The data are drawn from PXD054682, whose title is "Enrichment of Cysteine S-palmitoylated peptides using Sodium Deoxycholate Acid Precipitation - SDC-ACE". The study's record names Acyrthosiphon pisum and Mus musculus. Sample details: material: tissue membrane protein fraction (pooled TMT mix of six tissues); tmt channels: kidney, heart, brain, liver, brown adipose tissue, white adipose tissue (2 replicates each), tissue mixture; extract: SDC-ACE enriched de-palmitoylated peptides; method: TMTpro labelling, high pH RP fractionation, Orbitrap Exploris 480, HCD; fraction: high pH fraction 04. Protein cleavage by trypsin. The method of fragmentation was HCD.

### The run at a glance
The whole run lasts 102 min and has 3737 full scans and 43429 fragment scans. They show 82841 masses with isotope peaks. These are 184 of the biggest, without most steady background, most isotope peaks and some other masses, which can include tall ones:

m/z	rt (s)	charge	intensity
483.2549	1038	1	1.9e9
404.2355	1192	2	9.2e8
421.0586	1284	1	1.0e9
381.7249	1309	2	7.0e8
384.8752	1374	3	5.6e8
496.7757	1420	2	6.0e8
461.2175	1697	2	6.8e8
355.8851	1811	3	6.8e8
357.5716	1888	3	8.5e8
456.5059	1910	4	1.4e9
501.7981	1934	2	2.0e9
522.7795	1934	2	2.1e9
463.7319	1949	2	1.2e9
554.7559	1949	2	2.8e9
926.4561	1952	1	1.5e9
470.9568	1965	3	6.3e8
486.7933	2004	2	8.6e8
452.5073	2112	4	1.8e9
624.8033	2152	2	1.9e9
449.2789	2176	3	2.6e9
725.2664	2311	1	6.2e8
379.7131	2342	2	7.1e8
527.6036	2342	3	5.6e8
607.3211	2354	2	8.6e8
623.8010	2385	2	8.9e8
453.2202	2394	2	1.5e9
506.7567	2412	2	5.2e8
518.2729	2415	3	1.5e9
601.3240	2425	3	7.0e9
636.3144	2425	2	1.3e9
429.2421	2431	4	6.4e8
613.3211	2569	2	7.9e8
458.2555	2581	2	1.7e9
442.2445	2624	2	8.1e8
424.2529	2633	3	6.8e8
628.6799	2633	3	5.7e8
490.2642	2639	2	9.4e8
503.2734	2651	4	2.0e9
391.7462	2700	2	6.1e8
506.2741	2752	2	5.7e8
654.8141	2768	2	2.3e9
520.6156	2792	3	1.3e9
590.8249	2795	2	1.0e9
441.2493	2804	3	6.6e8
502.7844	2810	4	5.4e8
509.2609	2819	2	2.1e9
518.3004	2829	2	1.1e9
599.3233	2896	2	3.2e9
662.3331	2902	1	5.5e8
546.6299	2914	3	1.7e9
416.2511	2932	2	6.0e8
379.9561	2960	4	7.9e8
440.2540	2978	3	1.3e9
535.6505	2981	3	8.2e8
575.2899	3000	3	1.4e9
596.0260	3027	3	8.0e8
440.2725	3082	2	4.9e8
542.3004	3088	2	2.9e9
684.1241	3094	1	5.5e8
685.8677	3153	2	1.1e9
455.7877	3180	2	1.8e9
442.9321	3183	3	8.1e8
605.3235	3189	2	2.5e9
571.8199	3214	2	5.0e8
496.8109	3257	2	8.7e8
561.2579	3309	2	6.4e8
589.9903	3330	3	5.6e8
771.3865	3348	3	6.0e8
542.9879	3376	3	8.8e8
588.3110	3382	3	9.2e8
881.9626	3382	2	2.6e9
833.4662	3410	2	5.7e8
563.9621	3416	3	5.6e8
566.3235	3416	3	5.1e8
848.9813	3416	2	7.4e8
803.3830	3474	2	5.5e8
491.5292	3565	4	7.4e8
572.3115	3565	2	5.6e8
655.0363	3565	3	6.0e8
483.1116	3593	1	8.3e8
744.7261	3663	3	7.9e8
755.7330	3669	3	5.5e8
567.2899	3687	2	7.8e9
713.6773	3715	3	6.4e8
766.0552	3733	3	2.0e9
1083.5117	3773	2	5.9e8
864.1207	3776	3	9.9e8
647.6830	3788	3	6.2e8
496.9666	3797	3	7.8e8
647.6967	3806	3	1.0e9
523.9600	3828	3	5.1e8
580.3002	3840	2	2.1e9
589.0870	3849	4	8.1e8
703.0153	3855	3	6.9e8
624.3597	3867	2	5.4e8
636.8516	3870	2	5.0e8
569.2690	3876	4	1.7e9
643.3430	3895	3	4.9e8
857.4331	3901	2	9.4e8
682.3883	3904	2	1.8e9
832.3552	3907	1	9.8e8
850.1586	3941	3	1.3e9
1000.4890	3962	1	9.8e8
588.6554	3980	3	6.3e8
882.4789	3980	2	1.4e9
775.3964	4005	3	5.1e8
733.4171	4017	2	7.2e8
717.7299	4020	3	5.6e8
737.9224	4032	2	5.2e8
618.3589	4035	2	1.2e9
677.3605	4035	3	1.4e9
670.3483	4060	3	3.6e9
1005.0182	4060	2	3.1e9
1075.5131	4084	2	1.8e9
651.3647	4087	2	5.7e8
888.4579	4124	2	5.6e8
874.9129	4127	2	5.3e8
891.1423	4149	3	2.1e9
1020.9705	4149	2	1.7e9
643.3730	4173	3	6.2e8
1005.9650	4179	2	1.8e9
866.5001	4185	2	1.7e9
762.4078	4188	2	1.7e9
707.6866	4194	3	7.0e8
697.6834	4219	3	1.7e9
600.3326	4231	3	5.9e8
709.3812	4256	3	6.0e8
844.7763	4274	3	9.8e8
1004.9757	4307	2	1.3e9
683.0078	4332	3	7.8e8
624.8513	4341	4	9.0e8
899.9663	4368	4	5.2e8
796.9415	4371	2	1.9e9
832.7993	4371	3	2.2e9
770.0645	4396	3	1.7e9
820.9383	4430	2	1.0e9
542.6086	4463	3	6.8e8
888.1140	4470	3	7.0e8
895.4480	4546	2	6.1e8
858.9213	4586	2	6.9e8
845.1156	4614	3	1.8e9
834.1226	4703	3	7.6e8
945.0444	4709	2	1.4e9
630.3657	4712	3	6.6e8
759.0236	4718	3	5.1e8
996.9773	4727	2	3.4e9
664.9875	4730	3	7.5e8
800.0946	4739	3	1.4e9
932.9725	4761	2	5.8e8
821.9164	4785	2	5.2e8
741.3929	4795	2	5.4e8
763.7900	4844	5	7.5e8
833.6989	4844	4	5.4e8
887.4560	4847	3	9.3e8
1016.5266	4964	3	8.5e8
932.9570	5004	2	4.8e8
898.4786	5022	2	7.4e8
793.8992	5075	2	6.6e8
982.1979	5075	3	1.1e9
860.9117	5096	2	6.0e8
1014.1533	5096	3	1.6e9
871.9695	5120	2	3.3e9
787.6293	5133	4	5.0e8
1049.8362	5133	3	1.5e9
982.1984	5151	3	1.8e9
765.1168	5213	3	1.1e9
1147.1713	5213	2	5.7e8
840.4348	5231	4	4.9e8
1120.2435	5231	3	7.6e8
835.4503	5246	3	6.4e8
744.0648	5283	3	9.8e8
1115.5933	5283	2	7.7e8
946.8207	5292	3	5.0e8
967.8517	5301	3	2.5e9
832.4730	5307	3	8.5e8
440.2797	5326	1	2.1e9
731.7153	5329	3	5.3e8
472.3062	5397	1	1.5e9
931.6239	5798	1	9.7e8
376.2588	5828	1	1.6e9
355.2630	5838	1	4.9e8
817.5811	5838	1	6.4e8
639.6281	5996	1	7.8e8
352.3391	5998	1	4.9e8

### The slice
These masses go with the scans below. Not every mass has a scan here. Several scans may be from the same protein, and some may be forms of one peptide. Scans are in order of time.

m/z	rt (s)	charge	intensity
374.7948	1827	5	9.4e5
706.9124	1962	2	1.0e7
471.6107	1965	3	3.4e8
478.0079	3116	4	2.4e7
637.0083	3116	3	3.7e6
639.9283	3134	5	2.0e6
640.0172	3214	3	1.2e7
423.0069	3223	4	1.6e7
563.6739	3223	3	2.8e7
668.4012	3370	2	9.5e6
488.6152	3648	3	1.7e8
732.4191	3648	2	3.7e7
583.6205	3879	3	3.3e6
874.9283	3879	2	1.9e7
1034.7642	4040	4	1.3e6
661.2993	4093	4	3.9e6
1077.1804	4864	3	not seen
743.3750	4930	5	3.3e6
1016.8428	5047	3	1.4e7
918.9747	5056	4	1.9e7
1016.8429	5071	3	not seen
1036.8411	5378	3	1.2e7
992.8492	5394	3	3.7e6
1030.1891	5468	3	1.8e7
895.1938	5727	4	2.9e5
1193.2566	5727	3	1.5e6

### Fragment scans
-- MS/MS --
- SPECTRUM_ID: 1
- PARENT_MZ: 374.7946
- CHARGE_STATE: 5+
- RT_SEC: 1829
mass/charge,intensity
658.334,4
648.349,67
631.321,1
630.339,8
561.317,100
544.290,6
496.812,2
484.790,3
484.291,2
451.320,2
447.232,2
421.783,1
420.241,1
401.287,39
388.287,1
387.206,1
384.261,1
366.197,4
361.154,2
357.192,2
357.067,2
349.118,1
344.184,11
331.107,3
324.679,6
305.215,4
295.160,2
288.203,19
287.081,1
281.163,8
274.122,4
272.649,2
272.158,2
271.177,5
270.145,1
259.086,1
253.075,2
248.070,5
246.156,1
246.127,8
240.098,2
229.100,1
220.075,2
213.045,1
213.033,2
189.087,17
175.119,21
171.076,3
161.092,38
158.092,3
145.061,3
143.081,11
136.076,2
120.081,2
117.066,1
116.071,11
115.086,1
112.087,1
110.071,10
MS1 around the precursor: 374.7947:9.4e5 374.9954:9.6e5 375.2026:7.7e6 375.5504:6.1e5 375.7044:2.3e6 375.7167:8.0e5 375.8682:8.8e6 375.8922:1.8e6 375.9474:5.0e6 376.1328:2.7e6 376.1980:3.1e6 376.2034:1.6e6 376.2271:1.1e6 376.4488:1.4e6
Matches:
1. (+304.21)-QFHATHYHPSNAR | about even
Source protein: Presequence protease, mitochondrial (Pitrm1, Q8K411), if the peptide is right
Identified fragments:
110.071 → H immonium
112.087 → R-NH3 immonium
120.081 → F immonium
136.076 → Y immonium
158.092 → y1-NH3
175.119 → y1
246.156 → y2
272.649 → y5++
305.215 → cleaved tag
447.232 → y4
544.290 → y5

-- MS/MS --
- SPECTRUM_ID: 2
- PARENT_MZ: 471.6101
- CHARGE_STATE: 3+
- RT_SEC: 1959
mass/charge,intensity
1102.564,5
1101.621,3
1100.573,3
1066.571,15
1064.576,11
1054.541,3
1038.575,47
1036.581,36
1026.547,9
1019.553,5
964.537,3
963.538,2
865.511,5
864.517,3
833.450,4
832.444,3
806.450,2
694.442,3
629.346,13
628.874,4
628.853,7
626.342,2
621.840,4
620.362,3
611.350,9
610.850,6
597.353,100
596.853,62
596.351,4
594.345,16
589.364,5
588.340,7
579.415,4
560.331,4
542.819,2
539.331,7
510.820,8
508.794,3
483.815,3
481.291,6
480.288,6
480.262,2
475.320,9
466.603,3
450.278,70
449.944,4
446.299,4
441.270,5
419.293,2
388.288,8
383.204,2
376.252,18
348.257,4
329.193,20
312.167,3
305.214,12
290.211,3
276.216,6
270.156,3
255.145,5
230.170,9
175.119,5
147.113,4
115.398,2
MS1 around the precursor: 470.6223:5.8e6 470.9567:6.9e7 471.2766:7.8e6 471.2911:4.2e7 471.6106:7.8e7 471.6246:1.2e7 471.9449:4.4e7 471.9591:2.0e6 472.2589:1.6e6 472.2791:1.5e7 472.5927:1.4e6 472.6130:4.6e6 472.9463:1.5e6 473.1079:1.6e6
Matches:
1. (+304.21)-M(+15.99)AK(+304.21)EGPR | highly likely
Source protein: Myelin-associated oligodendrocyte basic protein (Mobp, Q9D2P8)
Identified fragments:
175.119 → y1
255.145 → y2-NH3
305.214 → cleaved tag
312.167 → y3-NH3
329.193 → y3
450.278 → parent-CH4SO+++
481.291 → y6++
542.819 → b4++
610.850 → b6-H2O++
611.350 → b6-NH3++

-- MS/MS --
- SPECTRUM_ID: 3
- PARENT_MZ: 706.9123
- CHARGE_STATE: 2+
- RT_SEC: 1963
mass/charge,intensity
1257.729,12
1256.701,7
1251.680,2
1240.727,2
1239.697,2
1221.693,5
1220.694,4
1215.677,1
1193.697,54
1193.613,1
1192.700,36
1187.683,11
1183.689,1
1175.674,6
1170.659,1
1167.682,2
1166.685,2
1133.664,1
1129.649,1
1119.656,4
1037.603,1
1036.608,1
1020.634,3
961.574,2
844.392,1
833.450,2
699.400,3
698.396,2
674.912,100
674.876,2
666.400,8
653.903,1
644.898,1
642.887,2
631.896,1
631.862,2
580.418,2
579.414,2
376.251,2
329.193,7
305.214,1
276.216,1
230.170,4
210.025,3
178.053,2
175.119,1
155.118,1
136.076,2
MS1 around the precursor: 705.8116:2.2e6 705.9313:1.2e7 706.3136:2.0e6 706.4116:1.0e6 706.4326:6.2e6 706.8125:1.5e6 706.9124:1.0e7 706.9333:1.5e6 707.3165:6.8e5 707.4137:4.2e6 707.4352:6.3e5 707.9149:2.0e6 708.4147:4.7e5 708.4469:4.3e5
Matches:
1. (+304.21)-M(+15.99)AK(+304.21)EGPR | highly likely
Source protein: Myelin-associated oligodendrocyte basic protein (Mobp, Q9D2P8)
Identified fragments:
175.119 → y1
305.214 → cleaved tag
329.193 → y3
674.912 → parent-CH4SO++
698.396 → parent-NH3++
961.574 → y6
1020.634 → b4-CH4SO
1220.694 → b6-H2O
1221.693 → b6-NH3

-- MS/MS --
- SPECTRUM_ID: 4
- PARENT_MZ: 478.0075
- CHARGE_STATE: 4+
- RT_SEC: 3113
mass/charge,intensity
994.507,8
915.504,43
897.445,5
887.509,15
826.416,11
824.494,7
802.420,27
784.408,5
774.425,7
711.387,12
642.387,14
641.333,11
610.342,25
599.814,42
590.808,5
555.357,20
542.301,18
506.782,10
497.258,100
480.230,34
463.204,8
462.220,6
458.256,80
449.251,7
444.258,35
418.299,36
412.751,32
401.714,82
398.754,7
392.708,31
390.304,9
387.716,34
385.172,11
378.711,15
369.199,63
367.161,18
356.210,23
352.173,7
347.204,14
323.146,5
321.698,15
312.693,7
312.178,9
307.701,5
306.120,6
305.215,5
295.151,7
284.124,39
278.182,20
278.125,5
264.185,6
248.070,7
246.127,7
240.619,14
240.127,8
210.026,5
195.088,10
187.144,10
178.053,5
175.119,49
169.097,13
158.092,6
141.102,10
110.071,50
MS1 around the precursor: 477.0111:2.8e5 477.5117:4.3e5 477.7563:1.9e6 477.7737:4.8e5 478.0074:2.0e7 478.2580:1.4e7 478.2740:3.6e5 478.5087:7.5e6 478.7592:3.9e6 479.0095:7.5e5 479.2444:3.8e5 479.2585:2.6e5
Matches:
1. (+304.21)-LHSC(+57.02)LPADTLQGHR | almost certain
Source protein: Huntingtin-interacting protein 1-related protein (Hip1r, Q9JKY5) (or a close relative)
Identified fragments:
110.071 → H immonium
141.102 → int(PA-CO)
158.092 → y1-NH3
169.097 → int(PA)
175.119 → y1
195.088 → int(GH)
240.619 → y4-NH3++
248.070 → int(SC(+57.02))
278.182 → b2++
284.124 → int(PAD)
295.151 → y2-NH3
305.215 → cleaved tag
312.178 → y2
312.693 → b3-H2O++
321.698 → b3++
323.146 → int(QGH)
352.173 → y3-NH3
369.199 → y3
385.172 → int(PADT)
390.304 → a1
392.708 → b4-H2O++
401.714 → b4++
418.299 → b1
449.251 → b5-H2O++
458.256 → b5++
480.230 → y4-NH3
497.258 → y4
506.782 → b6++
542.301 → b7++
555.357 → b2
590.808 → b8-H2O++
599.814 → b8++
610.342 → y5
641.333 → b9-H2O++
642.387 → b3
711.387 → y6
774.425 → a4
784.408 → b4-H2O
802.420 → b4
826.416 → y7
887.509 → a5
915.504 → b5
994.507 → y9

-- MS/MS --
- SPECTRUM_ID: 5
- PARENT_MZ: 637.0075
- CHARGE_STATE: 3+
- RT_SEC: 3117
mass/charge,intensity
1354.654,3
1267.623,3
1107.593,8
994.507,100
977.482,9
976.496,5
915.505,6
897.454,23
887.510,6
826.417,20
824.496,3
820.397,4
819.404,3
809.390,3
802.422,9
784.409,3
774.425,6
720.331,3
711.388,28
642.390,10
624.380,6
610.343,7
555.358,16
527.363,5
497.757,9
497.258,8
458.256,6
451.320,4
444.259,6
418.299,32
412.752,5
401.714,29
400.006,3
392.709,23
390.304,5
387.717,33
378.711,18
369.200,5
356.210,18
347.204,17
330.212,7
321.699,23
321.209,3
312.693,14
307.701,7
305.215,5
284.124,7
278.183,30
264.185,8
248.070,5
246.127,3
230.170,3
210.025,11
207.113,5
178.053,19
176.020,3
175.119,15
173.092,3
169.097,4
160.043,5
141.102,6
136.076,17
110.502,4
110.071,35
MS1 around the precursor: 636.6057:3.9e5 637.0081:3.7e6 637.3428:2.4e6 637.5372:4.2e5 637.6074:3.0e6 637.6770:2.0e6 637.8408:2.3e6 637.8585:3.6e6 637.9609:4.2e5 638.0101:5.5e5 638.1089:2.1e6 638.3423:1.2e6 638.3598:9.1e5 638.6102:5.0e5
Same neutral mass as scan 4, at another charge and at about the same time. Shared peaks include scan 4's b5++, y1, y3, y4, y5, y6, y7 and y9.
Matches:
1. (+304.21)-LHSC(+57.02)LPADTLQGHR | almost certain
Source protein: Huntingtin-interacting protein 1-related protein (Hip1r, Q9JKY5) (or a close relative)
Identified fragments:
110.071 → H immonium
141.102 → int(PA-CO)
169.097 → int(PA)
175.119 → y1
248.070 → int(SC(+57.02))
278.183 → b2++
284.124 → int(PAD)
305.215 → cleaved tag
312.693 → b3-H2O++
321.699 → b3++
369.200 → y3
390.304 → a1
392.709 → b4-H2O++
401.714 → b4++
418.299 → b1
458.256 → b5++
497.258 → y4
497.757 → y9++
527.363 → a2
555.358 → b2
610.343 → y5
624.380 → b3-H2O
642.390 → b3
711.388 → y6
774.425 → a4
784.409 → b4-H2O
802.422 → b4
809.390 → y7-NH3
826.417 → y7
887.510 → a5
897.454 → y8
915.505 → b5
976.496 → y9-H2O
977.482 → y9-NH3
994.507 → y9
1107.593 → y10
1267.623 → y11
1354.654 → y12

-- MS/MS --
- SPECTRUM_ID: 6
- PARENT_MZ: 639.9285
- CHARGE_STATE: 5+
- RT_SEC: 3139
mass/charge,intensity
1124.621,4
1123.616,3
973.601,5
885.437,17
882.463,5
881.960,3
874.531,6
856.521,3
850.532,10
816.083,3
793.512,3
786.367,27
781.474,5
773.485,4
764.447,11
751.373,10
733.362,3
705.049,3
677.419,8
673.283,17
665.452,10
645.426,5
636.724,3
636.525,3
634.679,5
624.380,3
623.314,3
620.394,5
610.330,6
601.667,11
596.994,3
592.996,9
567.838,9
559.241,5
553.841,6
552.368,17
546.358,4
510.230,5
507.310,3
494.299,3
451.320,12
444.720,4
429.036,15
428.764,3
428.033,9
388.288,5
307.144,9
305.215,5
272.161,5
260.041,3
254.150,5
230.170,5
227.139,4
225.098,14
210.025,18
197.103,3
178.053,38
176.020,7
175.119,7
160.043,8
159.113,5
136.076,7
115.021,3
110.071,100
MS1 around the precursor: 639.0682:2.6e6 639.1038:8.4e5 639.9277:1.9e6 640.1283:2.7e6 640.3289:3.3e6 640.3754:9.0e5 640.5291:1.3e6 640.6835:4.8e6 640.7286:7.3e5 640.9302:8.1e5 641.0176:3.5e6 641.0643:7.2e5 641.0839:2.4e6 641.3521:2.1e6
Matches:
1. HSVGELQHM(+15.99)MAEC(+57.02)SK(+304.21)YHGQLTK(+304.21) | about even
2. HSVGELQHMM(+15.99)AEC(+57.02)SK(+304.21)YHGQLTK(+304.21) | about even
Too few site-determining ions to place the modification firmly.
Source protein: Carnitine O-palmitoyltransferase 2, mitochondrial (Cpt2, P52825)
Identified fragments under the best match:
110.071 → H immonium
136.076 → Y immonium
197.103 → a2
225.098 → b2
305.215 → cleaved tag
444.720 → b8++
451.320 → y1
494.299 → y6++
510.230 → b5
552.368 → y2
623.314 → b6
636.525 → parent-NH3^5
636.724 → parent-NH3^5 isotope
665.452 → y3
733.362 → b7-H2O
751.373 → b7
793.512 → y4
850.532 → y5

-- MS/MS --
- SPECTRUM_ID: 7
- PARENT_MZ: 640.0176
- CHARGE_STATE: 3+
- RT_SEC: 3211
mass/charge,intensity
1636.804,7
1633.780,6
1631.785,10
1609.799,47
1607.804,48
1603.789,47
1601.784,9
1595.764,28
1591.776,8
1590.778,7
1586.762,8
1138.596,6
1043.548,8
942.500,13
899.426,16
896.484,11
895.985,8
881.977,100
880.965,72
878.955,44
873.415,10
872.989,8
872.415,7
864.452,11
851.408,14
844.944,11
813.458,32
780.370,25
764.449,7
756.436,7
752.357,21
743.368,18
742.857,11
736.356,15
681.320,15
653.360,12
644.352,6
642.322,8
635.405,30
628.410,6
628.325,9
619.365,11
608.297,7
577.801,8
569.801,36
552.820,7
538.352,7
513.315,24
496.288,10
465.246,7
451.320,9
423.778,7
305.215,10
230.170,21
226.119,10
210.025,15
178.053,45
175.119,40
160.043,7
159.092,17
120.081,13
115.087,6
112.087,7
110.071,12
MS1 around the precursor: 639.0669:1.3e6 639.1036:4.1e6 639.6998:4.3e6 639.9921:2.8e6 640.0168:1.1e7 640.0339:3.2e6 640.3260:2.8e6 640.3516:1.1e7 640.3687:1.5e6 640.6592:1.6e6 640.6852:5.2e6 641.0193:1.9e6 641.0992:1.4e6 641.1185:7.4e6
Matches:
1. (+304.21)-C(+57.02)SEAFVREPSK(+304.21) | highly likely
Source protein: Carnitine O-palmitoyltransferase 2, mitochondrial (Cpt2, P52825)
Identified fragments:
112.087 → R-NH3 immonium
120.081 → F immonium
305.215 → cleaved tag
451.320 → y1
465.246 → b1
538.352 → y2
577.801 → b7++
619.365 → y8++
635.405 → y3
642.322 → b8++
681.320 → b3
752.357 → b4
764.449 → y4
899.426 → b5
Further peaks fit a co-eluting peptide: (+304.21)-RAIASATEGGSVPQIR [z=3] - y1 175.119, y4 513.315, y7 756.436, y8 813.458, y9 942.500, y10 1043.548

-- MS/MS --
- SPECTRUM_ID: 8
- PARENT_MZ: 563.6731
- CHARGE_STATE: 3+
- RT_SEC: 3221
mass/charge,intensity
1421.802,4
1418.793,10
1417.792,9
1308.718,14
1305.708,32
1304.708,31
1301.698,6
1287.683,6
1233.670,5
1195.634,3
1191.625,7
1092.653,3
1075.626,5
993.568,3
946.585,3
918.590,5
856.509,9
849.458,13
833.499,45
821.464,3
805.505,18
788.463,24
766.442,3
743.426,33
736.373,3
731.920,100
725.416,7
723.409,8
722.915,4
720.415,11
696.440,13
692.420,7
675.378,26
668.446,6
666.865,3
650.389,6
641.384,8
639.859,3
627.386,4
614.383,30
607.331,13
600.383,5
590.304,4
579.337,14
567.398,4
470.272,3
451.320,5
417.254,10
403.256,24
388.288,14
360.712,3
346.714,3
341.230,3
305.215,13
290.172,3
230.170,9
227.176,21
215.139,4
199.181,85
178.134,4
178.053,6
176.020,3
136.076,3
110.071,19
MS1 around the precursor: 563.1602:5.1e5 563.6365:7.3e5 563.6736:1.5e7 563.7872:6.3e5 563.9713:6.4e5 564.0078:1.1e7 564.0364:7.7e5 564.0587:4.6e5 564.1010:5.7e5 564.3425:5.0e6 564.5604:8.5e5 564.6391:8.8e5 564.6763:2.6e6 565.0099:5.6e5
Matches:
1. GTEK(+304.21)LIEYK(+304.21) | highly likely
Source protein: NADH dehydrogenase [ubiquinone] iron-sulfur protein 2, mitochondrial (Ndufs2, Q91WD5)
Identified fragments:
136.076 → Y immonium
305.215 → cleaved tag
360.712 → b4++
417.254 → b5++
451.320 → y1
614.383 → y2
692.420 → a4
720.415 → b4
725.416 → y3-H2O
743.426 → y3
805.505 → a5
833.499 → b5
856.509 → y4
918.590 → a6
946.585 → b6
1075.626 → b7

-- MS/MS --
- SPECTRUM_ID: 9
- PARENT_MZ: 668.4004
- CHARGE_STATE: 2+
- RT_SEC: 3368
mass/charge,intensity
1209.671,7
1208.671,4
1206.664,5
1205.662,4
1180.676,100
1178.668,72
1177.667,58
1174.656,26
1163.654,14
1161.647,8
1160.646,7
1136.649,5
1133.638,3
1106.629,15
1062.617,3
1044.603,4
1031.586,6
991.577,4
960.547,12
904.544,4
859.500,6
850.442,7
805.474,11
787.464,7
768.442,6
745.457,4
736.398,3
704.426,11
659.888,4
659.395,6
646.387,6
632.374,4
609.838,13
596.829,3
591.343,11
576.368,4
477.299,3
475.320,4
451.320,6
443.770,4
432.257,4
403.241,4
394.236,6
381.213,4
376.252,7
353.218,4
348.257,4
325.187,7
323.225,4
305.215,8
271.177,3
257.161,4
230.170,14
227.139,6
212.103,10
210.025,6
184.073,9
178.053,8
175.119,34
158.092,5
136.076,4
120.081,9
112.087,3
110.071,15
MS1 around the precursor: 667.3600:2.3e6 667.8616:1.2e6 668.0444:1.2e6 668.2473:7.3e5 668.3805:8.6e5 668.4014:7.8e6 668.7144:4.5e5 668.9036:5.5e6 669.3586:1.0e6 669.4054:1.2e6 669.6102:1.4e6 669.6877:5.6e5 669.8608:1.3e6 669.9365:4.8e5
Matches:
1. (+304.21)-ATNLTVSAVR | almost certain
Source protein: Carnitine O-palmitoyltransferase 2, mitochondrial (Cpt2, P52825)
Identified fragments:
112.087 → R-NH3 immonium
158.092 → y1-NH3
175.119 → y1
257.161 → y2-NH3
305.215 → cleaved tag
348.257 → a1
376.252 → b1
432.257 → y4
477.299 → b2
591.343 → b3
632.374 → y6
659.395 → parent-H2O++
659.888 → parent-NH3++
704.426 → b4
745.457 → y7
787.464 → b5-H2O
805.474 → b5
859.500 → y8
904.544 → b6
960.547 → y9
991.577 → b7
1044.603 → b8-H2O
1062.617 → b8

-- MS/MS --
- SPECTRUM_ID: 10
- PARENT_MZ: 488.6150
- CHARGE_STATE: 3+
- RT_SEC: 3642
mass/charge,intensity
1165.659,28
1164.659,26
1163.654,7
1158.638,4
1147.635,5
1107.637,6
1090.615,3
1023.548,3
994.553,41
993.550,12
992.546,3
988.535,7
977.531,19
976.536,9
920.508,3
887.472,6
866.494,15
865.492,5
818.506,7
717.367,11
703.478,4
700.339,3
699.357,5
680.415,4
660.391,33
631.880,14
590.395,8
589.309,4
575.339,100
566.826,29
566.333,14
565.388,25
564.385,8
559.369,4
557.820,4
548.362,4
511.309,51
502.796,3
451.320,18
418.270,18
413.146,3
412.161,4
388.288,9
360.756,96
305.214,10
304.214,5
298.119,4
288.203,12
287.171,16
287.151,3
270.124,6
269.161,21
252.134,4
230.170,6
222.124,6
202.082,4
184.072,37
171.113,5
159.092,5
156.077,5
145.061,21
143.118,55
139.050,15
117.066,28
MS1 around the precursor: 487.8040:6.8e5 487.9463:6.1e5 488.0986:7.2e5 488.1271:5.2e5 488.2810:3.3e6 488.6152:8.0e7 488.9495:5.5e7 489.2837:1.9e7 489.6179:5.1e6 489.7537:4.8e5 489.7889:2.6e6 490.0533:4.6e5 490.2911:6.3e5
Matches:
1. GSGIQWDLRK(+304.21) | almost certain
Source protein: NADH dehydrogenase [ubiquinone] iron-sulfur protein 2, mitochondrial (Ndufs2, Q91WD5)
Identified fragments:
117.066 → a2
143.118 → int(GI-CO)
145.061 → b2
159.092 → W immonium
171.113 → int(GI)
184.072 → b3-H2O
202.082 → b3
304.214 → y2++
305.214 → cleaved tag
360.756 → y3++
418.270 → y4++
451.320 → y1
502.796 → y5-NH3++
511.309 → y5++
566.333 → y6-H2O++
566.826 → y6-NH3++
575.339 → y6++
590.395 → y2-NH3
631.880 → y7++
660.391 → y8++
703.478 → y3-NH3
818.506 → y4-NH3

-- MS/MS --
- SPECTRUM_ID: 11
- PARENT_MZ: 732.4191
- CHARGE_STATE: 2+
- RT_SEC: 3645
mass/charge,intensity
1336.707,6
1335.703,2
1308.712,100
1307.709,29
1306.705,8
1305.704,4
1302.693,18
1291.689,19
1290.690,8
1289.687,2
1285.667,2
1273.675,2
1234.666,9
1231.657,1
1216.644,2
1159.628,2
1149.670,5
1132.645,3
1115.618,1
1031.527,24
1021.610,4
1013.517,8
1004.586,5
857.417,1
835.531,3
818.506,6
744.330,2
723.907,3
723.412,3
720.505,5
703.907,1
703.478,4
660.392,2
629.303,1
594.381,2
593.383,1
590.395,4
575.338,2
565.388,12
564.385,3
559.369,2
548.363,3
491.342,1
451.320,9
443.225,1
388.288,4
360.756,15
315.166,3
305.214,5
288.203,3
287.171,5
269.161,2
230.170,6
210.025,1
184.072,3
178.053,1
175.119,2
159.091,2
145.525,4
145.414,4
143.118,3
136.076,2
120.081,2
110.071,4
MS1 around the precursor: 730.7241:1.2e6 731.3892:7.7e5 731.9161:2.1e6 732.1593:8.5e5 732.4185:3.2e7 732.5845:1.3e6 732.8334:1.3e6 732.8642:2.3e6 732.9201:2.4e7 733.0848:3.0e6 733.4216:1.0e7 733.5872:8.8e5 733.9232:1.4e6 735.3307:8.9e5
The same neutral mass as scan 10, at another charge and at about the same time. The peaks in common include scan 10's y1, y6++ and y8++.
Matches:
1. GSGIQWDLRK(+304.21) | almost certain
Source protein: NADH dehydrogenase [ubiquinone] iron-sulfur protein 2, mitochondrial (Ndufs2, Q91WD5)
Identified fragments:
159.091 → W immonium
184.072 → b3-H2O
287.171 → a4
305.214 → cleaved tag
315.166 → b4
443.225 → b5
451.320 → y1
575.338 → y6++
590.395 → y2-NH3
629.303 → b6
660.392 → y8++
703.478 → y3-NH3
703.907 → y9++
720.505 → y3
723.412 → parent-H2O++
723.907 → parent-NH3++
744.330 → b7
818.506 → y4-NH3
835.531 → y4
857.417 → b8
1004.586 → y5-NH3
1013.517 → b9
1021.610 → y5
1132.645 → y6-NH3
1149.670 → y6

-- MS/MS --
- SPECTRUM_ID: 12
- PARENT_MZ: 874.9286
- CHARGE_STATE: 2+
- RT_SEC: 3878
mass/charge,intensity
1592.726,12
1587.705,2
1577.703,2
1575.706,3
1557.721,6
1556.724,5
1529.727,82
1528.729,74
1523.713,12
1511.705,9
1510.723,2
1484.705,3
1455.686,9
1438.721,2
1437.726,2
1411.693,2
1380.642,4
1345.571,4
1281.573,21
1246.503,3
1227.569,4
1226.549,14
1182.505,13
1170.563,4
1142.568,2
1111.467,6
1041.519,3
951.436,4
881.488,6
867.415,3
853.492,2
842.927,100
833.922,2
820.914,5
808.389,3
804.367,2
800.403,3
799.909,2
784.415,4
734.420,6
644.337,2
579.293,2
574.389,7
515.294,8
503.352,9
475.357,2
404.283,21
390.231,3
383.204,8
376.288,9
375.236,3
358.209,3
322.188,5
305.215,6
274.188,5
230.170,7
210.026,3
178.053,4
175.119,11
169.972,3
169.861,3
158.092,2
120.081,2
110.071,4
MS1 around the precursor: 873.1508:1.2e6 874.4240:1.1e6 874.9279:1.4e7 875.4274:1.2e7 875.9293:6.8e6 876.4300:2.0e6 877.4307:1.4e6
Matches:
1. (+304.21)-VVAC(+57.02)FC(+57.02)EGM(+15.99)TVR | almost certain
Source protein: Metabotropic glutamate receptor 5 (Grm5, Q3UVX5)
Identified fragments:
120.081 → F immonium
158.092 → y1-NH3
175.119 → y1
274.188 → y2
305.215 → cleaved tag
358.209 → y3-NH3
375.236 → y3
376.288 → a1
404.283 → b1
475.357 → a2
503.352 → b2
515.294 → y5-CH4SO
574.389 → b3
579.293 → y5
644.337 → y6-CH4SO
734.420 → b4
804.367 → y7-CH4SO
842.927 → parent-CH4SO++
853.492 → a5
881.488 → b5
951.436 → y8-CH4SO
1041.519 → b6
1111.467 → y9-CH4SO
1142.568 → a7
1170.563 → b7
1182.505 → y10-CH4SO
1246.503 → y10
1281.573 → y11-CH4SO
1345.571 → y11
1556.724 → b11-H2O
1557.721 → b11-H2O isotope

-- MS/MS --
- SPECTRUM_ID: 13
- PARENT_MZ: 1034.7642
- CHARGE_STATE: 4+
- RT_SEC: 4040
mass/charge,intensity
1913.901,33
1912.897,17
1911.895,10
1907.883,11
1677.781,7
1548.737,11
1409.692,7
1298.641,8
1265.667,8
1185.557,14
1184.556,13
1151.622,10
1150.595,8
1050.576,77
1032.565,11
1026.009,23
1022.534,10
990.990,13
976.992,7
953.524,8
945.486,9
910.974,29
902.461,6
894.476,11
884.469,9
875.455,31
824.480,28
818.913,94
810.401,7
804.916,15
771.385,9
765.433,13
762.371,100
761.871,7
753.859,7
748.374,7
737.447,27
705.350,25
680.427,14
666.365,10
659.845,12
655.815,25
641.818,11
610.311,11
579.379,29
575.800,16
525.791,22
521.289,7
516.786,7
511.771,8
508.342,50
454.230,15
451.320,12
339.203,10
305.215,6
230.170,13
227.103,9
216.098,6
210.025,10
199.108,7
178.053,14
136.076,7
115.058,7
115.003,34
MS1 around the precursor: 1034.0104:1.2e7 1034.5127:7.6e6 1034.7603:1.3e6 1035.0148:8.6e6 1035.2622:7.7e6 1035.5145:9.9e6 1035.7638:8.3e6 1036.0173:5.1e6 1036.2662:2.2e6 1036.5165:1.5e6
Matches:
1. (+304.21)-SFHTFSFGGHLNFEAYVQYREYAGFARAM(+15.99)AALR via the M+1 peak | about even
Source protein: A-kinase anchoring protein 17A (Akap17a, A0AAA9WW07), if the peptide is right
Identified fragments:
136.076 → Y immonium
305.215 → cleaved tag
575.800 → y11++
705.350 → b10++
810.401 → b12-NH3++
818.913 → b12++
945.486 → y16++
1150.595 → y11
1298.641 → y22-NH3++
1409.692 → b10
1548.737 → b24-NH3++
1912.897 → b14
1913.901 → b14 isotope

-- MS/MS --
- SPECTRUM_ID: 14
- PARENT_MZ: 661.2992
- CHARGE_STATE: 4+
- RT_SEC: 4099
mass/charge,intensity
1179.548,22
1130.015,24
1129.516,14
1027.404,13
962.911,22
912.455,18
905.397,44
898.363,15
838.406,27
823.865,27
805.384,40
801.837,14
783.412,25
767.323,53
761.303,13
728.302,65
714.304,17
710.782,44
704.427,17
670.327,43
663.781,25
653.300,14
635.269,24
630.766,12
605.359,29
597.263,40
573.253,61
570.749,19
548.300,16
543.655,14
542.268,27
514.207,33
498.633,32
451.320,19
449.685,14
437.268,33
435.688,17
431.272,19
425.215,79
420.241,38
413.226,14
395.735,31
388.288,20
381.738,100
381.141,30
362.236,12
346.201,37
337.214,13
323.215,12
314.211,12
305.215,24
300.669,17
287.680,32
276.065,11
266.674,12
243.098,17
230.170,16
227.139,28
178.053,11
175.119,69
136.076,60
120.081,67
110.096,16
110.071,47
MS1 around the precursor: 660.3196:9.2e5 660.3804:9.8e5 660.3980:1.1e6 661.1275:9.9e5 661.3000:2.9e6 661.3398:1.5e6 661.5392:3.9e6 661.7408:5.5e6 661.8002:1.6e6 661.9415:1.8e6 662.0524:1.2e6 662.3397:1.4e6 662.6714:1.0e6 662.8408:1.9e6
Matches:
1. C(+57.02)EREWHELEGEFQELQETHR | almost certain
Source protein: Transmembrane protein 120B (Tmem120b, Q3TA38)
Identified fragments:
110.071 → H immonium
120.081 → F immonium
175.119 → y1
413.226 → y3
449.685 → b6++
514.207 → b7++
542.268 → y4
570.749 → b8++
635.269 → b9++
653.300 → y5-NH3
663.781 → b10++
670.327 → y5
728.302 → b11++
761.303 → b5
783.412 → y6
801.837 → b12++
898.363 → b6
912.455 → y7
1027.404 → b7

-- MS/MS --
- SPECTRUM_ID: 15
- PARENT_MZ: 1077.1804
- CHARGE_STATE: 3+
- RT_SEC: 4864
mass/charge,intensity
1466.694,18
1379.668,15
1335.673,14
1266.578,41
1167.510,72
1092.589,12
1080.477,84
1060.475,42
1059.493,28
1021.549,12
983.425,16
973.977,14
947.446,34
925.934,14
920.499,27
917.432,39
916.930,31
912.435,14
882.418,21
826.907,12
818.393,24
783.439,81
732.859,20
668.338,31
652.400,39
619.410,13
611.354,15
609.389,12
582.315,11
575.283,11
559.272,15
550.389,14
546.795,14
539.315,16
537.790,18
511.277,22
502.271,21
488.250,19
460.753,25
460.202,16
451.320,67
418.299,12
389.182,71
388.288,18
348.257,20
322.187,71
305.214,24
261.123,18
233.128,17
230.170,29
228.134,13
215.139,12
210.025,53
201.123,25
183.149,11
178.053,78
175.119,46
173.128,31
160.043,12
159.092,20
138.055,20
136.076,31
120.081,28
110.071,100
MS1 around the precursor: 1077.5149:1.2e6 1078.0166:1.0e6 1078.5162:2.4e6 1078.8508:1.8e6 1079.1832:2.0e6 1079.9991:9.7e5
Matches:
1. (+304.21)-SFLMHTAAGDEGGGQSLVSPGSC(+57.02)LEDFR | almost certain
Source protein: Collagen alpha-2(IV) chain (Col4a2, P08122)
Identified fragments:
110.071 → H immonium
120.081 → F immonium
173.128 → int(SL-CO)
175.119 → y1
201.123 → int(SL)
305.214 → cleaved tag
322.187 → y2
460.753 → b5++
502.271 → b6-H2O++
511.277 → b6++
537.790 → b7-H2O++
539.315 → b2
546.795 → b7++
582.315 → b8++
652.400 → b3
668.338 → b10++
732.859 → b11++
783.439 → b4
818.393 → b14++
882.418 → b15++
916.930 → b16-H2O++
917.432 → b16-NH3++
920.499 → b5
925.934 → b16++
983.425 → y8
1021.549 → b6
1060.475 → y21-H2O++
1080.477 → y9
1092.589 → b7
1167.510 → y10
1266.578 → y11
1335.673 → b10
1379.668 → y12
1466.694 → y13

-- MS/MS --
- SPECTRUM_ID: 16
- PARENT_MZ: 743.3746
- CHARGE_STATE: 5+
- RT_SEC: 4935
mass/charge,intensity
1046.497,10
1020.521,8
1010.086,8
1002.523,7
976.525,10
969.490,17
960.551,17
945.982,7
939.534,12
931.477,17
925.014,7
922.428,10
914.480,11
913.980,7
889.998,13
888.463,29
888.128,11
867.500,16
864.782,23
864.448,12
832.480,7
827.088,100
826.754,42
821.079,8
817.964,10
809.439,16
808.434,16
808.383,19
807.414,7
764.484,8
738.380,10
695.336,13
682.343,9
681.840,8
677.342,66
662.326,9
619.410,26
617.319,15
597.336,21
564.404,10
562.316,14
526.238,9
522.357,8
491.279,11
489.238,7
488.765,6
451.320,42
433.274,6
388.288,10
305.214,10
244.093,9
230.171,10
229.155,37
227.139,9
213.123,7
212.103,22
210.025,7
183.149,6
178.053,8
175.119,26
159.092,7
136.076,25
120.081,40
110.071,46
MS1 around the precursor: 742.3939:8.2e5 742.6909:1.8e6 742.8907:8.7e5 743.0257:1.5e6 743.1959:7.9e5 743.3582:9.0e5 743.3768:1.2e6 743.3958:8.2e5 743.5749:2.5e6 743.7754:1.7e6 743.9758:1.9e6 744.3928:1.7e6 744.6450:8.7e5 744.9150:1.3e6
Matches:
1. (+304.21)-DAADMNEALPGERPDTIHLEGLPC(+57.02)RWFAAR | highly likely
Source protein: A-kinase anchoring protein 17A (Akap17a, A0AAA9WW07)
Identified fragments:
110.071 → H immonium
120.081 → F immonium
159.092 → W immonium
175.119 → y1
305.214 → cleaved tag
491.279 → b2
562.316 → b3
617.319 → y10++
677.342 → b4
681.840 → y11++
682.343 → y11++ isotope
738.380 → y12++
808.383 → b5
826.754 → y21+++
827.088 → y21+++ isotope
864.448 → y22+++
864.782 → y22+++ isotope
888.128 → y23+++
888.463 → y23+++ isotope
913.980 → y15++
914.480 → y15++ isotope
922.428 → b6
1046.497 → y8-NH3

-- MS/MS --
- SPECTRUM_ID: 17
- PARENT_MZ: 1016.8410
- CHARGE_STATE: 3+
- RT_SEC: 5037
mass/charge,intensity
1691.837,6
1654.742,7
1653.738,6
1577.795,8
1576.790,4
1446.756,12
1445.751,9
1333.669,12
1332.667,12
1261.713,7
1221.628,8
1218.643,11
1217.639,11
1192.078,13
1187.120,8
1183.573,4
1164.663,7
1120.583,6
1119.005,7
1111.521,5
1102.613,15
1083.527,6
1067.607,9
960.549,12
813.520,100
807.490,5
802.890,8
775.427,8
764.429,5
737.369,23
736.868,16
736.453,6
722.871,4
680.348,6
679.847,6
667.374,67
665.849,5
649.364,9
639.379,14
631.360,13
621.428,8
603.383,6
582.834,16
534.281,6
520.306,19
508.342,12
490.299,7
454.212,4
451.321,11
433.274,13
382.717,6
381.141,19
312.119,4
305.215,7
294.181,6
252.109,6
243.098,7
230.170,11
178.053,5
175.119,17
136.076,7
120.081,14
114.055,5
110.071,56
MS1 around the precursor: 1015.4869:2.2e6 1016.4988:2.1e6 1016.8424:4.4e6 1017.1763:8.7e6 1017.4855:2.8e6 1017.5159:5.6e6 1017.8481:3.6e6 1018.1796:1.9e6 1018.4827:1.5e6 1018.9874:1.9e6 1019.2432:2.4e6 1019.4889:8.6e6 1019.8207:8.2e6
Matches:
1. (+304.21)-QSFPPVC(+57.02)THNMLDDSSDPILTTIR | almost certain
Source protein: Glycogen [starch] synthase, muscle (Gys1, Q9Z1E4)
Identified fragments:
110.071 → H immonium
120.081 → F immonium
175.119 → y1
252.109 → int(HN)
294.181 → int(PPV)
305.215 → cleaved tag
433.274 → b1
454.212 → int(PPVC(+57.02))
490.299 → y4
520.306 → b2
603.383 → y5
639.379 → a3
649.364 → b3-H2O
667.374 → b3
679.847 → b9++
680.348 → b9++ isotope
736.868 → b10++
737.369 → b10++ isotope
764.429 → b4
813.520 → y7
960.549 → b6
1102.613 → y10
1120.583 → b7
1217.639 → y11
1218.643 → y11 isotope
1221.628 → b8
1332.667 → y12
1333.669 → y12 isotope
1445.751 → y13
1446.756 → y13 isotope
1576.790 → y14
1577.795 → y14 isotope

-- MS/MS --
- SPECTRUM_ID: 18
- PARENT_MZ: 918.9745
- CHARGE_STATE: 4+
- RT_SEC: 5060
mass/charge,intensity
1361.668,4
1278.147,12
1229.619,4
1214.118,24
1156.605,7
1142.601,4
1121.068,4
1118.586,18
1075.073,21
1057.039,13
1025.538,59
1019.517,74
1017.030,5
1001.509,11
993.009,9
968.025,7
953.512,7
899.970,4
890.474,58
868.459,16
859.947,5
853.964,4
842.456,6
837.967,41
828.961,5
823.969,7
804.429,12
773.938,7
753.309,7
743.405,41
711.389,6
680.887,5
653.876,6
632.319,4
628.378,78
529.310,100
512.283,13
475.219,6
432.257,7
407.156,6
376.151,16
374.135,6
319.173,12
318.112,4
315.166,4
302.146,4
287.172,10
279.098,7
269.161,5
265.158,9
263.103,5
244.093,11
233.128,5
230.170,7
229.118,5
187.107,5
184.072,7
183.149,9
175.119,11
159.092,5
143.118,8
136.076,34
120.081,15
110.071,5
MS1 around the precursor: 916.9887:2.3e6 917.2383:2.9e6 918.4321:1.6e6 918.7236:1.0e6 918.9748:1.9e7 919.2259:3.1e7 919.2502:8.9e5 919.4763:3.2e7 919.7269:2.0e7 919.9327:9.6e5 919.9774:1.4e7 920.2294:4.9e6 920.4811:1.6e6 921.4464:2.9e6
Matches:
1. GSGIQWDLRK(+304.21)TQPYDVYDQVEFDVPIGSR | almost certain
Source protein: NADH dehydrogenase [ubiquinone] iron-sulfur protein 2, mitochondrial (Ndufs2, Q91WD5)
Identified fragments:
120.081 → F immonium
136.076 → Y immonium
159.092 → W immonium
175.119 → y1
184.072 → b3-H2O
229.118 → int(DL)
244.093 → int(DQ)
263.103 → int(FD)
265.158 → y5++
279.098 → int(YD)
287.172 → a4
302.146 → y3-NH3
315.166 → b4
319.173 → y3
376.151 → int(PYD)
407.156 → int(YDQ)
432.257 → y4
475.219 → int(PYDV)
512.283 → y5-NH3
529.310 → y5
628.378 → y6
743.405 → y7
753.309 → int(PYDVYD)
773.938 → b11++
828.961 → b12-H2O++
837.967 → b12++
890.474 → y8
968.025 → b14++
1001.509 → y9-H2O
1017.030 → b15-NH3++
1019.517 → y9
1025.538 → b15++
1075.073 → b16++
1118.586 → y10
1156.605 → b17++
1214.118 → b18++
1229.619 → y11-NH3
1278.147 → b19++
1361.668 → y12

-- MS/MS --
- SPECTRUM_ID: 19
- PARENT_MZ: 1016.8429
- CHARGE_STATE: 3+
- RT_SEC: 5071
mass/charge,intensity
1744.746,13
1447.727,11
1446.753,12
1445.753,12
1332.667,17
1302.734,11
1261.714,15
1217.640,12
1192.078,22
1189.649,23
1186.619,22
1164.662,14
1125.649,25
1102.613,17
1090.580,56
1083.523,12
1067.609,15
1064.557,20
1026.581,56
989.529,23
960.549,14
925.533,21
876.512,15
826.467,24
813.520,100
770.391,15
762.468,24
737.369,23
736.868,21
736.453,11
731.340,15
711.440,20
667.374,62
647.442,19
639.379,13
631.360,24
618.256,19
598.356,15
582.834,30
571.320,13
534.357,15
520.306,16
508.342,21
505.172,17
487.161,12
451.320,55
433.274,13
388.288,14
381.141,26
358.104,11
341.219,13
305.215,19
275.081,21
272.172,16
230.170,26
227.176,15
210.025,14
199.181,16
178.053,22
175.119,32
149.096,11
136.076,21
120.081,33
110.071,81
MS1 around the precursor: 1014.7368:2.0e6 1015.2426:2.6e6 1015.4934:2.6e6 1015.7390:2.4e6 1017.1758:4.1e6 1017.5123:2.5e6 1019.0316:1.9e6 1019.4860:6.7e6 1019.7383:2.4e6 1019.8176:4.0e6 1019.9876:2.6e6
Same precursor as scan 17. The peaks in common include scan 17's b6, b10++, y1, y7, y10, y11, y12 and y13.
Matches:
1. (+304.21)-QSFPPVC(+57.02)THNMLDDSSDPILTTIR | highly likely
Source protein: Glycogen [starch] synthase, muscle (Gys1, Q9Z1E4)
Identified fragments:
110.071 → H immonium
120.081 → F immonium
175.119 → y1
305.215 → cleaved tag
433.274 → b1
520.306 → b2
639.379 → a3
667.374 → b3
736.868 → b10++
737.369 → b10++ isotope
813.520 → y7
960.549 → b6
1102.613 → y10
1217.640 → y11
1332.667 → y12
1445.753 → y13
1446.753 → y13 isotope

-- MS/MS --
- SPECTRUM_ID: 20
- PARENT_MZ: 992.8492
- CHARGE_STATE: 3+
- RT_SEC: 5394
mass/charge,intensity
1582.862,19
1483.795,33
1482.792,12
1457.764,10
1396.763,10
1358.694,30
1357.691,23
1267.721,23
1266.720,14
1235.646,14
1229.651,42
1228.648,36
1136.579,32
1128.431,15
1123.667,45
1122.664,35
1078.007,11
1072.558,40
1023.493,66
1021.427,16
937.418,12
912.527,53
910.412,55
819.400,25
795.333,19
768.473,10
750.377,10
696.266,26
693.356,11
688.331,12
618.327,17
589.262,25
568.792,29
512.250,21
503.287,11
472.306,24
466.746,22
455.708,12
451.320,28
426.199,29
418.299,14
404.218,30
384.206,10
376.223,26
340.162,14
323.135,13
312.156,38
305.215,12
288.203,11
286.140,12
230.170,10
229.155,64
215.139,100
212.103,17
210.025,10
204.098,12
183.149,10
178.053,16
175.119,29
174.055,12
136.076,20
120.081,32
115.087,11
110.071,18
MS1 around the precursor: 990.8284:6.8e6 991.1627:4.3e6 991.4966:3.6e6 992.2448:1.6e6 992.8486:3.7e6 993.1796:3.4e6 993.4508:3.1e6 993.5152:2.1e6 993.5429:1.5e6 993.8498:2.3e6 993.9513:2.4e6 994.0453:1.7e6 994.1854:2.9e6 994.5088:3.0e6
Matches:
1. (+304.21)-IC(+57.02)DGC(+57.02)IIVVDAVEGVC(+57.02)PQTQAVLR | almost certain
Source protein: Elongation factor-like GTPase 1 (Efl1, Q8C0D5)
Identified fragments:
175.119 → y1
286.140 → int(VDA)
288.203 → y2
305.215 → cleaved tag
418.299 → b1
693.356 → b3
750.377 → b4
910.412 → b5
912.527 → y8
1023.493 → b6
1072.558 → y9
1136.579 → b7
1228.648 → y11
1229.651 → y11 isotope
1235.646 → b8
1357.691 → y12
1358.694 → y12 isotope

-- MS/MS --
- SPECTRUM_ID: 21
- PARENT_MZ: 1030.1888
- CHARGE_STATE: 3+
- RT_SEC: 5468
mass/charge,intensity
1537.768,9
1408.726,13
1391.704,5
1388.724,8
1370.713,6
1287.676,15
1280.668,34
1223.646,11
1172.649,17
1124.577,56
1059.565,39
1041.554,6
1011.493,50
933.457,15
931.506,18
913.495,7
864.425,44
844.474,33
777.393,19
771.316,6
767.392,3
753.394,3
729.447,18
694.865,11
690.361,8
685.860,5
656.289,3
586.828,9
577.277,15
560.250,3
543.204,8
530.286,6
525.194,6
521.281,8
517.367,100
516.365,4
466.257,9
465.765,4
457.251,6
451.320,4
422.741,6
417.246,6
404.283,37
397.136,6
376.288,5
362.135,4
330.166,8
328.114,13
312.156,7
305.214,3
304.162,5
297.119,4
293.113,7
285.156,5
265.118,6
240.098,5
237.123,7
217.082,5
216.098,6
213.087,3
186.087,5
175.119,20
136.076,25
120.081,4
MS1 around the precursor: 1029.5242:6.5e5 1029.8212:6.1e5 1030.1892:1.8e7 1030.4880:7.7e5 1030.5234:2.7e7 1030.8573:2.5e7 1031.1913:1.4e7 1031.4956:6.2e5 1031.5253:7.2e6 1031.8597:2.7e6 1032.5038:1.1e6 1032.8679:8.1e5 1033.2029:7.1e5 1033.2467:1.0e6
Matches:
1. (+304.21)-VLPDDSQLDTYEQGVLFSSLC(+57.02)LER | almost certain
Source protein: Presequence protease, mitochondrial (Pitrm1, Q8K411)
Identified fragments:
120.081 → F immonium
136.076 → Y immonium
175.119 → y1
186.087 → int(QG)
213.087 → int(PD)
216.098 → int(SQ)
217.082 → int(DT)
237.123 → int(TY-CO)
265.118 → int(TY)
285.156 → int(QGV)
293.113 → int(YE)
304.162 → y2
305.214 → cleaved tag
312.156 → int(LDT-H2O)
328.114 → int(PDD)
330.166 → int(LDT)
376.288 → a1
404.283 → b1
417.246 → y3
517.367 → b2
543.204 → int(PDDSQ)
560.250 → y4-NH3
577.277 → y4
656.289 → int(PDDSQL)
690.361 → y5
729.447 → b4
777.393 → y6
844.474 → b5
864.425 → y7
913.495 → b6-H2O
931.506 → b6
1011.493 → y8
1041.554 → b7-H2O
1059.565 → b7
1124.577 → y9
1172.649 → b8
1223.646 → y10
1280.668 → y11
1287.676 → b9
1370.713 → b10-H2O
1388.724 → b10
1391.704 → y12-NH3
1408.726 → y12
1537.768 → y13

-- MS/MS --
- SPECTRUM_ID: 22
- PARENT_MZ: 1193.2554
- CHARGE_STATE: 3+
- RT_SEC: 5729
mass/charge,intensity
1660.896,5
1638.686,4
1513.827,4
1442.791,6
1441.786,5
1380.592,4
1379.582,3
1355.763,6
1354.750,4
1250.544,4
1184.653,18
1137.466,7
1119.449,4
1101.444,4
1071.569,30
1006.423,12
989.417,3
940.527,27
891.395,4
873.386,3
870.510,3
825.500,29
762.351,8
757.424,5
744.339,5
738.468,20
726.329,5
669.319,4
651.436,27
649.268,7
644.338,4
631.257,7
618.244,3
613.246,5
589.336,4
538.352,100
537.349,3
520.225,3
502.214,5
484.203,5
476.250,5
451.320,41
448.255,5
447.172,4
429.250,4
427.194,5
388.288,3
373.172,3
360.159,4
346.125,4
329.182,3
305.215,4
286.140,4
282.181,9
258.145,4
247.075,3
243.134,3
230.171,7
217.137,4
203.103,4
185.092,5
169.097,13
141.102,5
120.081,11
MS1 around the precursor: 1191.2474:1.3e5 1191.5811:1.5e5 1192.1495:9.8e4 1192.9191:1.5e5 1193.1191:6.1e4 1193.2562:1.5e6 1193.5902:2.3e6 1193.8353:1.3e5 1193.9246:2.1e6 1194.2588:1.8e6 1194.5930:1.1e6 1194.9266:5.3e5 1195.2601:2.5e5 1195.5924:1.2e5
Matches:
1. TTTSEELEDMLESGNPAIFASGIIMDSSISK(+304.21) | almost certain
Source protein: Syntaxin-1A (Stx1a, O35526)
Identified fragments:
120.081 → F immonium
141.102 → int(PA-CO)
169.097 → int(PA)
185.092 → b2-H2O
203.103 → b2
243.134 → int(EL)
247.075 → int(DM)
258.145 → int(SGI)
282.181 → int(PAI)
286.140 → b3-H2O
305.215 → cleaved tag
329.182 → int(ASGI)
346.125 → int(SEE)
360.159 → int(DML)
373.172 → b4-H2O
429.250 → int(PAIF)
447.172 → int(TSEE)
451.320 → y1
502.214 → b5-H2O
520.225 → b5
538.352 → y2
631.257 → b6-H2O
649.268 → b6
651.436 → y3
738.468 → y4
744.339 → b7-H2O
762.351 → b7
825.500 → y5
873.386 → b8-H2O
891.395 → b8
940.527 → y6
1006.423 → b9
1071.569 → y7
1119.449 → b10-H2O
1137.466 → b10
1184.653 → y8
1250.544 → b11
1354.750 → y10
1355.763 → y10 isotope
1379.582 → b12
1380.592 → b12 isotope
1441.786 → y11
1442.791 → y11 isotope

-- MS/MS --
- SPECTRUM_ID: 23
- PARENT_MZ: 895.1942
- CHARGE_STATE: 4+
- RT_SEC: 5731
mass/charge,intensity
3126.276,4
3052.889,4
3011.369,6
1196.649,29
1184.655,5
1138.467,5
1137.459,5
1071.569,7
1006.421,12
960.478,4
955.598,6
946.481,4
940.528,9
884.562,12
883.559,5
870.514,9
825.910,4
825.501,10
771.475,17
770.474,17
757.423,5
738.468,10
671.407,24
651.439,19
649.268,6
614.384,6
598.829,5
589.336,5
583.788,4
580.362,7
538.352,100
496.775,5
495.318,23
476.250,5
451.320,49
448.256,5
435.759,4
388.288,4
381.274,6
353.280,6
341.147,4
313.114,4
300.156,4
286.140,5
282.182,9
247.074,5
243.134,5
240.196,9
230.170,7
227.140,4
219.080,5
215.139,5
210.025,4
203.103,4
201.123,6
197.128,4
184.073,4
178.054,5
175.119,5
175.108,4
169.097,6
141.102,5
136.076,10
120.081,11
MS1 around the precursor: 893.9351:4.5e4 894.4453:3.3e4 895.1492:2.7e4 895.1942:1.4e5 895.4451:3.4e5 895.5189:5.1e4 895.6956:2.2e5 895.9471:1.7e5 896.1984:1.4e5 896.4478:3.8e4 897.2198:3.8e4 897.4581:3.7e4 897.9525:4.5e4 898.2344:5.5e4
The same neutral mass as scan 22, at another charge and at about the same time. The peaks in common include that scan's y1, y2, y3, y4, y5, y6, y7 and y8.
Matches:
1. TTTSEELEDMLESGNPAIFASGIIMDSSISK(+304.21) | highly likely
Source protein: Syntaxin-1A (Stx1a, O35526)
Identified fragments:
120.081 → F immonium
141.102 → int(PA-CO)
169.097 → int(PA)
175.108 → a2
201.123 → int(SI)
203.103 → b2
215.139 → int(EL-CO)
219.080 → int(DM-CO)
243.134 → int(EL)
247.074 → int(DM)
282.182 → int(PAI)
286.140 → b3-H2O
451.320 → y1
538.352 → y2
649.268 → b6
651.439 → y3
738.468 → y4
825.501 → y5
940.528 → y6
1006.421 → b9
1071.569 → y7
1137.459 → b10
1138.467 → b10 isotope
1184.655 → y8

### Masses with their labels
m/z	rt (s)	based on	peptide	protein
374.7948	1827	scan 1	(+304.21)-QFHATHYHPSNAR (uncertain)	Pitrm1, if the peptide is right
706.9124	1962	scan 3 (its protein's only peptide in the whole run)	(+304.21)-M(+15.99)AK(+304.21)EGPR	Mobp (rests on one peptide)
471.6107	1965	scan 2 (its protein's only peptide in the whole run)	(+304.21)-M(+15.99)AK(+304.21)EGPR	Mobp (rests on one peptide)
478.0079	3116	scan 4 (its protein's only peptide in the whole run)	(+304.21)-LHSC(+57.02)LPADTLQGHR	Hip1r (or a close relative) (rests on one peptide)
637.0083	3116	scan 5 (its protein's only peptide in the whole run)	(+304.21)-LHSC(+57.02)LPADTLQGHR	Hip1r (or a close relative) (rests on one peptide)
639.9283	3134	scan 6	HSVGELQHM(+15.99)MAEC(+57.02)SK(+304.21)YHGQLTK(+304.21) (site uncertain)	Cpt2
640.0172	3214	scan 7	(+304.21)-C(+57.02)SEAFVREPSK(+304.21)	Cpt2
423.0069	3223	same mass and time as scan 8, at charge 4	GTEK(+304.21)LIEYK(+304.21)	Ndufs2
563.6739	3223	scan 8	GTEK(+304.21)LIEYK(+304.21)	Ndufs2
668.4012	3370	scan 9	(+304.21)-ATNLTVSAVR	Cpt2
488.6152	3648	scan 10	GSGIQWDLRK(+304.21)	Ndufs2
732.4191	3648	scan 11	GSGIQWDLRK(+304.21)	Ndufs2
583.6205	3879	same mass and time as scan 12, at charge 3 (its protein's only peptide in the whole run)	(+304.21)-VVAC(+57.02)FC(+57.02)EGM(+15.99)TVR	Grm5 (rests on one peptide)
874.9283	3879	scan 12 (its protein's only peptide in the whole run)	(+304.21)-VVAC(+57.02)FC(+57.02)EGM(+15.99)TVR	Grm5 (rests on one peptide)
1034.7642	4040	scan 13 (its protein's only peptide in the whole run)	(+304.21)-SFHTFSFGGHLNFEAYVQYREYAGFARAM(+15.99)AALR via the M+1 peak (only a guess)	Akap17a, if the peptide is right (rests on one peptide)
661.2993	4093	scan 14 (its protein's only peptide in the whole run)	C(+57.02)EREWHELEGEFQELQETHR	Tmem120b (rests on one peptide)
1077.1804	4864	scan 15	(+304.21)-SFLMHTAAGDEGGGQSLVSPGSC(+57.02)LEDFR	Col4a2
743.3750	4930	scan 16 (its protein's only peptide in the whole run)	(+304.21)-DAADMNEALPGERPDTIHLEGLPC(+57.02)RWFAAR	Akap17a (rests on one peptide)
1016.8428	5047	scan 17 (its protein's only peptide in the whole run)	(+304.21)-QSFPPVC(+57.02)THNMLDDSSDPILTTIR	Gys1 (rests on one peptide)
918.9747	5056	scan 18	GSGIQWDLRK(+304.21)TQPYDVYDQVEFDVPIGSR	Ndufs2
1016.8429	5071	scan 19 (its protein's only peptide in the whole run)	(+304.21)-QSFPPVC(+57.02)THNMLDDSSDPILTTIR	Gys1 (rests on one peptide)
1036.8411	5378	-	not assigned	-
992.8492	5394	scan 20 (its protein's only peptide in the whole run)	(+304.21)-IC(+57.02)DGC(+57.02)IIVVDAVEGVC(+57.02)PQTQAVLR	Efl1 (rests on one peptide)
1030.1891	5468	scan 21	(+304.21)-VLPDDSQLDTYEQGVLFSSLC(+57.02)LER	Pitrm1
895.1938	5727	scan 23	TTTSEELEDMLESGNPAIFASGIIMDSSISK(+304.21)	Stx1a
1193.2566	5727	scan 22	TTTSEELEDMLESGNPAIFASGIIMDSSISK(+304.21)	Stx1a

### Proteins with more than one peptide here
- Scans 6, 7 and 9: 3 peptides of Carnitine O-palmitoyltransferase 2, mitochondrial (Cpt2, P52825). These scans cover residues 152-161 and 512-544 of its 658 residues.
- Scans 8, 10, 11 and 18: 3 peptides of NADH dehydrogenase [ubiquinone] iron-sulfur protein 2, mitochondrial (Ndufs2, Q91WD5). These scans cover residues 119-127 and 295-323 of its 463 residues.